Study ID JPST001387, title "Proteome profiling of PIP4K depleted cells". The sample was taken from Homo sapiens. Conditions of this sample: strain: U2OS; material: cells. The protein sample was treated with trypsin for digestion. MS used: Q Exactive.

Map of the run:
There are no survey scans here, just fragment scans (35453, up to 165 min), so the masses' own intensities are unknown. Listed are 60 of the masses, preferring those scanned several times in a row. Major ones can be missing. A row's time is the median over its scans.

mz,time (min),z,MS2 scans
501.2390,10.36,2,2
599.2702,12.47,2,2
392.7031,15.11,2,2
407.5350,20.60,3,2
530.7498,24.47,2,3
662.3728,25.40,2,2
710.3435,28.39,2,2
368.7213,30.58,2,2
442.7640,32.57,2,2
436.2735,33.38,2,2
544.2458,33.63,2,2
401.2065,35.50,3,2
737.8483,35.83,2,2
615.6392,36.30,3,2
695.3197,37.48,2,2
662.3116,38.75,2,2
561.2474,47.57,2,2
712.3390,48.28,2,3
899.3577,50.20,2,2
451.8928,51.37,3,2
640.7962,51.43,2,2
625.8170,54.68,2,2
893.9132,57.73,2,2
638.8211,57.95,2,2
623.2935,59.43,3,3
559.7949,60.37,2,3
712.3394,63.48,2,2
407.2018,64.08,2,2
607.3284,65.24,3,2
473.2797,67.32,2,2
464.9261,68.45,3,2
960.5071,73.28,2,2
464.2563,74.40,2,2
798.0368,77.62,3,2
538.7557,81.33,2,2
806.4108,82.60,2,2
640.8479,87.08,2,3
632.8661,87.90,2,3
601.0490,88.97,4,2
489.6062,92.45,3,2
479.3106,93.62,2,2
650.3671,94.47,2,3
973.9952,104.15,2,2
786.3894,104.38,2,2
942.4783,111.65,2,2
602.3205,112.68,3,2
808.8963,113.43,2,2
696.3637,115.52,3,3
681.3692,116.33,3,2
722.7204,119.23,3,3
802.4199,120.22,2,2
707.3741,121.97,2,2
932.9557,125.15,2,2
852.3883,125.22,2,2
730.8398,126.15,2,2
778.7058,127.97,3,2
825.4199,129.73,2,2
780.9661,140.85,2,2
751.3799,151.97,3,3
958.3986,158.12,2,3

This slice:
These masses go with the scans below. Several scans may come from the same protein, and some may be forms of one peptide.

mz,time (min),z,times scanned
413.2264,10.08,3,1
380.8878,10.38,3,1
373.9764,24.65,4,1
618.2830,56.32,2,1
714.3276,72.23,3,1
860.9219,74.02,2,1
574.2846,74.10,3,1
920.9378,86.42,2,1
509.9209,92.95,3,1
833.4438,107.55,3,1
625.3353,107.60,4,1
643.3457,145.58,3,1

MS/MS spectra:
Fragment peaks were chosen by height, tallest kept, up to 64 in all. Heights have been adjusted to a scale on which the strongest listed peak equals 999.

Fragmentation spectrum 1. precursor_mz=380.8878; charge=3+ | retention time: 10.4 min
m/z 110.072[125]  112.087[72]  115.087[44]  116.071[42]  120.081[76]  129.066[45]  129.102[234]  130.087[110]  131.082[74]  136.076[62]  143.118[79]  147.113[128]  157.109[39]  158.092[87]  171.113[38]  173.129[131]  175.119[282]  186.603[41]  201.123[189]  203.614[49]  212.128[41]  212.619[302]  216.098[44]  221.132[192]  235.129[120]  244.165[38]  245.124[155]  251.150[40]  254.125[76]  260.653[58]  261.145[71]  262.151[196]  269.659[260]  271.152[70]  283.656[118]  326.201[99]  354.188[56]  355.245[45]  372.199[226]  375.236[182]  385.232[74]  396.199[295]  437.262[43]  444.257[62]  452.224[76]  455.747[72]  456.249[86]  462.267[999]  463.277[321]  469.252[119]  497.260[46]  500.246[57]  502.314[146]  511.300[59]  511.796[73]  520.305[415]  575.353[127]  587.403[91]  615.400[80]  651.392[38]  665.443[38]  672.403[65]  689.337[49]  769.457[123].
Ions assigned:
m/z 175.119: y(1)
m/z 262.151: y(2)
m/z 375.236: y(3)
m/z 462.267: y(4)
m/z 575.353: y(5)
m/z 672.403: y(6)
m/z 769.457: y(7)
m/z 385.232: y(7)(2+)
m/z 520.305: y(9)(2+)
m/z 216.098: b(2)
m/z 372.199: b(3)
m/z 186.603: b(3)(2+)
m/z 469.252: b(4)
m/z 235.129: b(4)(2+)
m/z 283.656: b(5)(2+)
m/z 157.109: y(1)-H2O
m/z 158.092: y(1)-NH3
m/z 245.124: y(2)-NH3
m/z 444.257: y(4)-H2O
m/z 511.300: y(9)-H2O(2+)
m/z 511.796: y(9)-NH3(2+)
m/z 354.188: b(3)-H2O
m/z 452.224: b(4)-NH3
m/z 173.129: int LS-CO
m/z 201.123: int LS
m/z 271.152: int NR
m/z 112.087: immonium R-NH3
Possible sequences:
1. TNRPPLSLSR (confidence 99%)

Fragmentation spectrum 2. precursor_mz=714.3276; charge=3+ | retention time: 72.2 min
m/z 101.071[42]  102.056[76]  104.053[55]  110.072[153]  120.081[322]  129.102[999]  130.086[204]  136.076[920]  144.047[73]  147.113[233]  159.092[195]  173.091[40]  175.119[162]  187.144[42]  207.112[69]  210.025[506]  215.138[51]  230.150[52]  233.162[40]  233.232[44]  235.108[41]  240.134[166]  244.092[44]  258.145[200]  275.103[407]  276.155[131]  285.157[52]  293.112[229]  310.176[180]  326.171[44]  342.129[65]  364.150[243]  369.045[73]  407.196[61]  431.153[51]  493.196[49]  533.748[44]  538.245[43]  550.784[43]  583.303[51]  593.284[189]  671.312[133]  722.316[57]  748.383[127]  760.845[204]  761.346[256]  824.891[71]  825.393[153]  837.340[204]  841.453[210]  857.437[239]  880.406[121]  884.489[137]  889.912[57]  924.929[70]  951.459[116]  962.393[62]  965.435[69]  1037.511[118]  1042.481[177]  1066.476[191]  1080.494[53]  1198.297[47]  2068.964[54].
Ions assigned:
m/z 147.113: y(1)
m/z 276.155: y(2)
m/z 407.196: y(3)
m/z 593.284: y(4)
m/z 722.316: y(5)
m/z 837.340: y(6)
m/z 965.435: y(7)
m/z 1066.476: y(8)
m/z 533.748: y(8)(2+)
m/z 760.845: y(12)(2+)
m/z 824.891: y(13)(2+)
m/z 924.929: y(15)(2+)
m/z 671.312: y(16)(3+)
m/z 293.112: b(2)
m/z 364.150: b(3)
m/z 493.196: b(4)
m/z 962.393: b(8)
m/z 538.245: b(9)(2+)
m/z 129.102: y(1)-H2O
m/z 130.086: y(1)-NH3
m/z 258.145: y(2)-H2O
m/z 880.406: y(14)-H2O(2+)
m/z 275.103: b(2)-H2O
m/z 102.056: a(1)
m/z 187.144: int IT-CO
m/z 207.112: int YA-CO
m/z 215.138: int IT
m/z 230.150: int TK
m/z 235.108: int YA
m/z 342.129: int PDE
m/z 431.153: int DEW
m/z 104.053: immonium M
m/z 136.076: immonium Y
m/z 159.092: immonium W
m/z 761.346: y(12)(2+) iso1
Possible sequences:
1. [Acetyl]-SYAEKPDEITKDEWMEK (confidence 99%)

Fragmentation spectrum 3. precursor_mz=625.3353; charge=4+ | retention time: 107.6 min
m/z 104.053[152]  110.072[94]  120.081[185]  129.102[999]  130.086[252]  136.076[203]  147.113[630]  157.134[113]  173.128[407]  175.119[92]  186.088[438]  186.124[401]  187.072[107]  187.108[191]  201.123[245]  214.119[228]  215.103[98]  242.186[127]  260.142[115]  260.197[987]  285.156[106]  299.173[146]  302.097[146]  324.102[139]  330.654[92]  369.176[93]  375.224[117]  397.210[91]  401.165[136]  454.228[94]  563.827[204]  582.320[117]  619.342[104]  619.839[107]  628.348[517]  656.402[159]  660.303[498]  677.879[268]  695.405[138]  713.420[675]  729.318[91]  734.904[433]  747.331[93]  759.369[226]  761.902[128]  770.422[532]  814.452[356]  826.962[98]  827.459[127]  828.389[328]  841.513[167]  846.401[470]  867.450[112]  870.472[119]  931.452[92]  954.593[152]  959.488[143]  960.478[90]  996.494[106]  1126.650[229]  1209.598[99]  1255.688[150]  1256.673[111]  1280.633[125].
Ions assigned:
m/z 147.113: y(1)
m/z 260.197: y(2)
m/z 375.224: y(3)
m/z 656.402: y(6)
m/z 713.420: y(7)
m/z 841.513: y(8)
m/z 954.593: y(9)
m/z 1126.650: y(11)
m/z 563.827: y(11)(2+)
m/z 1255.688: y(12)
m/z 628.348: y(12)(2+)
m/z 677.879: y(13)(2+)
m/z 734.904: y(14)(2+)
m/z 770.422: y(15)(2+)
m/z 826.962: y(16)(2+)
m/z 870.472: y(17)(2+)
m/z 260.142: b(2)
m/z 660.303: b(6)
m/z 330.654: b(6)(2+)
m/z 759.369: b(7)
m/z 846.401: b(8)
m/z 959.488: b(9)
m/z 129.102: y(1)-H2O
m/z 130.086: y(1)-NH3
m/z 242.186: y(2)-H2O
m/z 695.405: y(7)-H2O
m/z 619.342: y(12)-H2O(2+)
m/z 619.839: y(12)-NH3(2+)
m/z 761.902: y(15)-NH3(2+)
m/z 828.389: b(8)-H2O
m/z 173.128: int SL-CO
m/z 186.088: int AN
m/z 186.124: int KG
m/z 187.072: int GE
m/z 187.108: int VS
m/z 201.123: int SL
m/z 214.119: int NV
m/z 215.103: int VD
m/z 285.156: int ANV
m/z 299.173: int LAN
m/z 302.097: int EGD
m/z 397.210: int PALD
m/z 401.165: int GEVD
m/z 104.053: immonium M
m/z 827.459: y(16)(2+) iso1
Possible sequences:
1. MKGEVDVSLANVEGDLKGPALDIK (confidence 99%)

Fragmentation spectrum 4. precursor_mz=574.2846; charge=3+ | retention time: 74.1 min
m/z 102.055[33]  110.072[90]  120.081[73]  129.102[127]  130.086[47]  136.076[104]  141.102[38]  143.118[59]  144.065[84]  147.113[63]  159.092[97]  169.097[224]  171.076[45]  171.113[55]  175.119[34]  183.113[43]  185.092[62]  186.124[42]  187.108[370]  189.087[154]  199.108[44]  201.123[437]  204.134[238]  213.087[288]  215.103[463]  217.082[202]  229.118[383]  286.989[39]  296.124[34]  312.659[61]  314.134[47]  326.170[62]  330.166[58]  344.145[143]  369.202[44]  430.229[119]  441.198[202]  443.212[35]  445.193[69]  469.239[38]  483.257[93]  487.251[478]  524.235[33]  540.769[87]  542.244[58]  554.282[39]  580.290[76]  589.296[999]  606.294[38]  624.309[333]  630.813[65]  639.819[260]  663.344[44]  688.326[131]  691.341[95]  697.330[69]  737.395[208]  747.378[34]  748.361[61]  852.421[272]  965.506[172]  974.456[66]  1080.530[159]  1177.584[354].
Ions assigned:
m/z 147.113: y(1)
m/z 204.134: y(2)
m/z 430.229: y(4)
m/z 487.251: y(5)
m/z 624.309: y(6)
m/z 312.659: y(6)(2+)
m/z 737.395: y(7)
m/z 369.202: y(7)(2+)
m/z 852.421: y(8)
m/z 965.506: y(9)
m/z 483.257: y(9)(2+)
m/z 1080.530: y(10)
m/z 540.769: y(10)(2+)
m/z 1177.584: y(11)
m/z 589.296: y(11)(2+)
m/z 639.819: y(12)(2+)
m/z 697.330: y(13)(2+)
m/z 215.103: b(2)
m/z 443.212: b(4)
m/z 129.102: y(1)-H2O
m/z 130.086: y(1)-NH3
m/z 186.124: y(2)-H2O
m/z 469.239: y(5)-H2O
m/z 606.294: y(6)-H2O
m/z 580.290: y(11)-H2O(2+)
m/z 630.813: y(12)-H2O(2+)
m/z 688.326: y(13)-H2O(2+)
m/z 187.108: a(2)
m/z 171.113: int TP-CO
m/z 185.092: int PD-CO
m/z 189.087: int DT-CO
m/z 199.108: int TP
m/z 201.123: int DI-CO
m/z 213.087: int PD
m/z 217.082: int DT
m/z 229.118: int DI
m/z 296.124: int DTP-H2O
m/z 314.134: int DTP
m/z 326.170: int PDI
m/z 330.166: int IDT
m/z 344.145: int DID
m/z 441.198: int PDID
m/z 445.193: int DIDT
m/z 554.282: int PDIDI
m/z 691.341: int PDIDIH
m/z 102.055: immonium E
m/z 110.072: immonium H
Possible sequences:
1. VDIDTPDIDIHGPEGK (confidence 99%)

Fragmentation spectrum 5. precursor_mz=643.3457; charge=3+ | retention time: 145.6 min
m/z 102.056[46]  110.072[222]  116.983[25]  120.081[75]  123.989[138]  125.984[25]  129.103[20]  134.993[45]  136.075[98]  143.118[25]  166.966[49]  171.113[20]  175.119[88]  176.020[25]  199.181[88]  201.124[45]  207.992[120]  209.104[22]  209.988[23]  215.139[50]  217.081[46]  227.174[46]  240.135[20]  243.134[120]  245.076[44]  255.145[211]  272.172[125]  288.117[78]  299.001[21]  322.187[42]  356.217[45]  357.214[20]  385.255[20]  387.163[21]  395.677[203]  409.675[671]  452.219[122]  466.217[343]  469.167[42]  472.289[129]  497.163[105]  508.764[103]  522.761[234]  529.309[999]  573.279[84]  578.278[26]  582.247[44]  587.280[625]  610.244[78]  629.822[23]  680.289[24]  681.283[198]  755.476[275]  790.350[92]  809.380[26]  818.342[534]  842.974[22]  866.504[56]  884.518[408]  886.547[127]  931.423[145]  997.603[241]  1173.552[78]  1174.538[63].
Ions assigned:
m/z 175.119: y(1)
m/z 272.172: y(2)
m/z 385.255: y(3)
m/z 472.289: y(4)
m/z 529.309: y(5)
m/z 755.476: y(7)
m/z 884.518: y(8)
m/z 997.603: y(9)
m/z 245.076: b(2)
m/z 497.163: b(4)
m/z 610.244: b(5)
m/z 681.283: b(6)
m/z 818.342: b(7)
m/z 409.675: b(7)(2+)
m/z 931.423: b(8)
m/z 466.217: b(8)(2+)
m/z 522.761: b(9)(2+)
m/z 1173.552: b(10)
m/z 587.280: b(10)(2+)
m/z 255.145: y(2)-NH3
m/z 866.504: y(8)-H2O
m/z 578.278: b(10)-H2O(2+)
m/z 217.081: a(2)
m/z 469.167: a(4)
m/z 582.247: a(5)
m/z 790.350: a(7)
m/z 143.118: int LG-CO
m/z 171.113: int LG
m/z 199.181: int II-CO
m/z 201.124: int SI
m/z 209.104: int AH
m/z 215.139: int IE-CO
m/z 227.174: int II
m/z 243.134: int IE
m/z 322.187: int HIA
m/z 356.217: int IIE
m/z 102.056: immonium E
m/z 110.072: immonium H
Possible sequences:
1. DEDHIAHIIELLGSIPR (confidence 99%)

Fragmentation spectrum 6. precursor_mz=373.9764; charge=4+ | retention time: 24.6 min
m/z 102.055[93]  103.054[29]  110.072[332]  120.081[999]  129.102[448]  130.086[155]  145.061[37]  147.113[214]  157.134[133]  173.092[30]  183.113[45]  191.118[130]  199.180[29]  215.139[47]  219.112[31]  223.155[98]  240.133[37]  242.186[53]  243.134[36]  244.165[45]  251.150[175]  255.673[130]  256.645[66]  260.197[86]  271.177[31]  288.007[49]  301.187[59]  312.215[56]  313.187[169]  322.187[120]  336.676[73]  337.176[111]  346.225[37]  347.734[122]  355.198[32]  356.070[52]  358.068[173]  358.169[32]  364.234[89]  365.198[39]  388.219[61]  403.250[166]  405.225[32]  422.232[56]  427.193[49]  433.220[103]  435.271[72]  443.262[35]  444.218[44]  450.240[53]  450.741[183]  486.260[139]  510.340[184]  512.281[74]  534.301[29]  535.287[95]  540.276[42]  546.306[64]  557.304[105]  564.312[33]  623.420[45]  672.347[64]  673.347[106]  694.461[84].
Ions assigned:
m/z 147.113: y(1)
m/z 260.197: y(2)
m/z 510.340: y(4)
m/z 255.673: y(4)(2+)
m/z 623.420: y(5)
m/z 312.215: y(5)(2+)
m/z 694.461: y(6)
m/z 347.734: y(6)(2+)
m/z 242.186: b(2)
m/z 443.262: b(5)
m/z 557.304: b(6)
m/z 129.102: y(1)-H2O
m/z 130.086: y(1)-NH3
m/z 403.250: y(7)-H2O(2+)
m/z 540.276: b(6)-NH3
m/z 322.187: int AIH
m/z 364.234: int IHI
m/z 435.271: int AIHI
m/z 102.055: immonium E
m/z 110.072: immonium H
Possible sequences:
1. LKGSGNLEAIHIIK (confidence 99%)
Further peaks fit a co-eluting peptide: FAGGLHFSGPK (3+), giving b(2) 219.112, y(2) 244.165, y(3) 301.187, y(4) 388.219, y(5) 535.287, y(6) 672.347

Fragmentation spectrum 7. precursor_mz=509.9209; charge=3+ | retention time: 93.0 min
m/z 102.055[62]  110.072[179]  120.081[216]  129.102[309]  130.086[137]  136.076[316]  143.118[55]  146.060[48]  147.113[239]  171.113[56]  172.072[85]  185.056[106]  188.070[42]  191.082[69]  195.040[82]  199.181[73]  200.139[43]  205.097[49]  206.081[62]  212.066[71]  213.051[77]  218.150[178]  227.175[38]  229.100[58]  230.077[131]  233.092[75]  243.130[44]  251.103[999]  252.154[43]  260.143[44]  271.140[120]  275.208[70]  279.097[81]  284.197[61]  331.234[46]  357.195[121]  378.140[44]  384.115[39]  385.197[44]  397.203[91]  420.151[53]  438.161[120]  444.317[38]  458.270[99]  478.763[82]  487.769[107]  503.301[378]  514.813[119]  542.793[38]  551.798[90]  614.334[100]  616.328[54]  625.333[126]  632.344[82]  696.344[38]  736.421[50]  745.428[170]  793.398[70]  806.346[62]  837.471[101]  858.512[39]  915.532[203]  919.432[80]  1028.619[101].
Ions assigned:
m/z 147.113: y(1)
m/z 218.150: y(2)
m/z 331.234: y(3)
m/z 444.317: y(4)
m/z 736.421: y(6)
m/z 837.471: y(7)
m/z 487.769: y(8)(2+)
m/z 551.798: y(10)(2+)
m/z 625.333: y(11)(2+)
m/z 279.097: b(2)
m/z 129.102: y(1)-H2O
m/z 130.086: y(1)-NH3
m/z 200.139: y(2)-H2O
m/z 478.763: y(8)-H2O(2+)
m/z 542.793: y(10)-H2O(2+)
m/z 616.328: y(11)-H2O(2+)
m/z 251.103: a(2)
m/z 199.181: int LL-CO
m/z 205.097: int FG
m/z 227.175: int LL
m/z 102.055: immonium E
m/z 110.072: immonium H
m/z 120.081: immonium F
m/z 136.076: immonium Y
Possible sequences:
1. DYFGAHTYELLAK (confidence 90%)
2. KASDDLEHENNKK (confidence 5%)
Further peaks fit a co-eluting peptide: DNNGVIGLLEPMKK (3+), giving b(2) 230.077, y(2) 275.208, y(4) 503.301, y(5) 632.344, y(6) 745.428, y(7) 858.512, y(8) 915.532, y(9) 1028.619

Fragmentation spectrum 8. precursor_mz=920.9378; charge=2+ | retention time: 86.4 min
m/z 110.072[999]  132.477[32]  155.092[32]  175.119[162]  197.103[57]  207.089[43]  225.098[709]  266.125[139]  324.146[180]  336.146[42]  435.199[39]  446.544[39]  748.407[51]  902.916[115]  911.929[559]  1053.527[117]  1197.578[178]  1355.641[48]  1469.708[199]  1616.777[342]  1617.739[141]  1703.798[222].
Ions assigned:
m/z 1616.777: y(13)
m/z 1703.798: y(14)
m/z 225.098: b(2)
m/z 207.089: b(2)-H2O
m/z 197.103: a(2)
m/z 911.929: prec-H2O(2+)
m/z 110.072: immonium H
Possible sequences:
1. HSQQIGDSWEWRPSK (confidence 60%)
2. other (confidence 40%)

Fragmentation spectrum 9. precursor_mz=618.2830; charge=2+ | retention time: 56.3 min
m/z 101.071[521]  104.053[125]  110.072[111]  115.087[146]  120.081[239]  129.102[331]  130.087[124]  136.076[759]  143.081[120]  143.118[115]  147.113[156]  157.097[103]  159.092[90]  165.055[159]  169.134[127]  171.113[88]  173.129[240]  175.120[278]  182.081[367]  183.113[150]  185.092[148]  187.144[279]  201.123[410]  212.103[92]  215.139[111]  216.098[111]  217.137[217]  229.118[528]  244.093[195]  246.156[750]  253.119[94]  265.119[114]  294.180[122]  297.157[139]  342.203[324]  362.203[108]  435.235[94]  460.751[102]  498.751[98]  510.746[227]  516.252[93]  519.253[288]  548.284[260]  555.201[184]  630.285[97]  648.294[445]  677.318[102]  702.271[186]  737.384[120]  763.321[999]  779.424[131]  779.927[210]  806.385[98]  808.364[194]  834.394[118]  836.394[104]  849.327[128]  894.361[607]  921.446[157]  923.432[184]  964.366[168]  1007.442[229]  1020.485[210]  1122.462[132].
Ions assigned:
m/z 175.120: y(1)
m/z 246.156: y(2)
m/z 519.253: y(5)
m/z 648.294: y(6)
m/z 763.321: y(7)
m/z 894.361: y(8)
m/z 1007.442: y(9)
m/z 1122.462: y(10)
m/z 229.118: b(2)
m/z 342.203: b(3)
m/z 630.285: y(6)-H2O
m/z 201.123: a(2)
m/z 104.053: immonium M
Possible sequences:
1. LDLMDEGTDAR (confidence 99%)
Further peaks fit a co-eluting peptide: VSQLMEWTNK (2+), giving y(1) 147.113, y(3) 362.203, y(4) 548.284, y(6) 808.364, y(7) 921.446

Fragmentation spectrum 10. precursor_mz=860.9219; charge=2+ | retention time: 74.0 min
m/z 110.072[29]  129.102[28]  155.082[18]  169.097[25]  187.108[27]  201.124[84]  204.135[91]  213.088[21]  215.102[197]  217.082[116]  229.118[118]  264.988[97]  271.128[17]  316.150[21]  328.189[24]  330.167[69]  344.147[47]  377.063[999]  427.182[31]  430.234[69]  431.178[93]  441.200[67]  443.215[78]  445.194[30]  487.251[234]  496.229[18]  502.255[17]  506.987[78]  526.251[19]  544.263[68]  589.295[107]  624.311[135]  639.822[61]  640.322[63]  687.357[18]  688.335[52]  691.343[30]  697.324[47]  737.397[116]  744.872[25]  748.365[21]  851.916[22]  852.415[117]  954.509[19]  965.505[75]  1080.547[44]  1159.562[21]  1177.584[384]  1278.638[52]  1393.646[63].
Same neutral mass as scan 4, at another charge and at about the same time. Recurring here: that scan's y(7), y(8), y(9), y(10), y(11), y(11)(2+), y(12)(2+) and y(13)(2+).
Ions assigned:
m/z 204.135: y(2)
m/z 430.234: y(4)
m/z 487.251: y(5)
m/z 624.311: y(6)
m/z 737.397: y(7)
m/z 852.415: y(8)
m/z 965.505: y(9)
m/z 1080.547: y(10)
m/z 1177.584: y(11)
m/z 589.295: y(11)(2+)
m/z 1278.638: y(12)
m/z 639.822: y(12)(2+)
m/z 1393.646: y(13)
m/z 697.324: y(13)(2+)
m/z 215.102: b(2)
m/z 328.189: b(3)
m/z 443.215: b(4)
m/z 544.263: b(5)
m/z 129.102: y(1)-H2O
m/z 316.150: y(3)-NH3
m/z 1159.562: y(11)-H2O
m/z 688.335: y(13)-H2O(2+)
m/z 744.872: y(14)-H2O(2+)
m/z 526.251: b(5)-H2O
m/z 187.108: a(2)
m/z 851.916: prec-H2O(2+)
m/z 155.082: int GP
m/z 201.124: int DI-CO
m/z 213.088: int PD
m/z 217.082: int DT
m/z 229.118: int DI
m/z 330.167: int IDT
m/z 344.147: int DID
m/z 441.200: int PDID
m/z 445.194: int DIDT
m/z 691.343: int PDIDIH
m/z 110.072: immonium H
m/z 640.322: y(12)(2+) iso1
Possible sequences:
1. VDIDTPDIDIHGPEGK (confidence 99%)

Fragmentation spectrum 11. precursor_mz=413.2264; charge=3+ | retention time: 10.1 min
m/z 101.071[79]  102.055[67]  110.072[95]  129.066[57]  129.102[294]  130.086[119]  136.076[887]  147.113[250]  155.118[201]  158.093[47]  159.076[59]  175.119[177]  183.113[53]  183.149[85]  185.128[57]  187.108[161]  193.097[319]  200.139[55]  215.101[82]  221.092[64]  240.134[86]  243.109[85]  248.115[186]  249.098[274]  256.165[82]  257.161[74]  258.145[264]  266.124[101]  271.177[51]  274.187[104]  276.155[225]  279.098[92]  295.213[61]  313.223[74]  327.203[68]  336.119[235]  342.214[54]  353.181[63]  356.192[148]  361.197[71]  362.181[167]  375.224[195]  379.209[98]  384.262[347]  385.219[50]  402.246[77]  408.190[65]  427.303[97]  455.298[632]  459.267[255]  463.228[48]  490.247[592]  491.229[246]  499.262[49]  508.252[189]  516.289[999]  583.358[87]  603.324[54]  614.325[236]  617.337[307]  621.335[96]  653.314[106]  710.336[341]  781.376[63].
Ions assigned:
m/z 175.119: y(1)
m/z 274.187: y(2)
m/z 402.246: y(3)
m/z 459.267: y(4)
m/z 516.289: y(5)
m/z 617.337: y(6)
m/z 266.124: b(2)
m/z 379.209: b(3)
m/z 508.252: b(4)
m/z 621.335: b(5)
m/z 158.093: y(1)-NH3
m/z 257.161: y(2)-NH3
m/z 385.219: y(3)-NH3
m/z 499.262: y(5)-NH3
m/z 248.115: b(2)-H2O
m/z 249.098: b(2)-NH3
m/z 361.197: b(3)-H2O
m/z 362.181: b(3)-NH3
m/z 491.229: b(4)-NH3
m/z 603.324: b(5)-H2O
m/z 353.181: b(6)-NH3(2+)
m/z 101.071: a(1)
m/z 159.076: int TG
m/z 243.109: int GGQ
m/z 102.055: immonium E
m/z 110.072: immonium H
Possible sequences:
1. QHLEITGGQVR (confidence 99%)

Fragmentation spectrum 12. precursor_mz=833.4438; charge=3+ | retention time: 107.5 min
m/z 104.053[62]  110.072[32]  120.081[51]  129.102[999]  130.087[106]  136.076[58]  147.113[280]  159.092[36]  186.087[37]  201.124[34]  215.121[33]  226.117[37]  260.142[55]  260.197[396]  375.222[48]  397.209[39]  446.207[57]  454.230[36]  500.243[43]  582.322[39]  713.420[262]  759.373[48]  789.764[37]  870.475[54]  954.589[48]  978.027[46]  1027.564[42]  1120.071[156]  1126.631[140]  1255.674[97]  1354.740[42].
Same neutral mass as scan 3, in a different charge state and at about the same time. Shared peaks include scan 3's y(1), y(2), y(3), y(7), y(9), y(11), y(12) and y(17)(2+).
Ions assigned:
m/z 147.113: y(1)
m/z 260.197: y(2)
m/z 375.222: y(3)
m/z 713.420: y(7)
m/z 954.589: y(9)
m/z 1126.631: y(11)
m/z 1255.674: y(12)
m/z 1354.740: y(13)
m/z 870.475: y(17)(2+)
m/z 789.764: y(23)(3+)
m/z 260.142: b(2)
m/z 446.207: b(4)
m/z 759.373: b(7)
m/z 1120.071: b(22)(2+)
m/z 129.102: y(1)-H2O
m/z 130.087: y(1)-NH3
m/z 186.087: int AN
m/z 201.124: int SL
m/z 226.117: int GPA
m/z 397.209: int PALD
m/z 104.053: immonium M
Possible sequences:
1. MKGEVDVSLANVEGDLKGPALDIK (confidence 90%)

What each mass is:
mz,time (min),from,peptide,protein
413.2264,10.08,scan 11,QHLEITGGQVR,QARS1
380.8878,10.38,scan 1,TNRPPLSLSR,RPL18
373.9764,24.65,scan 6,LKGSGNLEAIHIIK,CCT2
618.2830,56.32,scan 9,LDLMDEGTDAR,DNM2 (or a close relative)
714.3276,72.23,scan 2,[Acetyl]-SYAEKPDEITKDEWMEK,GID8
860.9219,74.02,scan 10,VDIDTPDIDIHGPEGK,AHNAK
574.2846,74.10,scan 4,VDIDTPDIDIHGPEGK,AHNAK
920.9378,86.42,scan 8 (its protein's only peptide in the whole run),HSQQIGDSWEWRPSK (uncertain),"ATG10, if the peptide is right (rests on one peptide)"
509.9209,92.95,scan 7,DYFGAHTYELLAK,PGD
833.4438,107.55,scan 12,MKGEVDVSLANVEGDLKGPALDIK,AHNAK
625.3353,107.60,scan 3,MKGEVDVSLANVEGDLKGPALDIK,AHNAK
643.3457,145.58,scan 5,DEDHIAHIIELLGSIPR,SRPK2

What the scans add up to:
- Scans 3, 4, 10 and 12: 2 peptides of Neuroblast differentiation-associated protein AHNAK (AHNAK, Q09666). These scans cover residues 3233-3256 and 4096-4111 of its 5890 residues.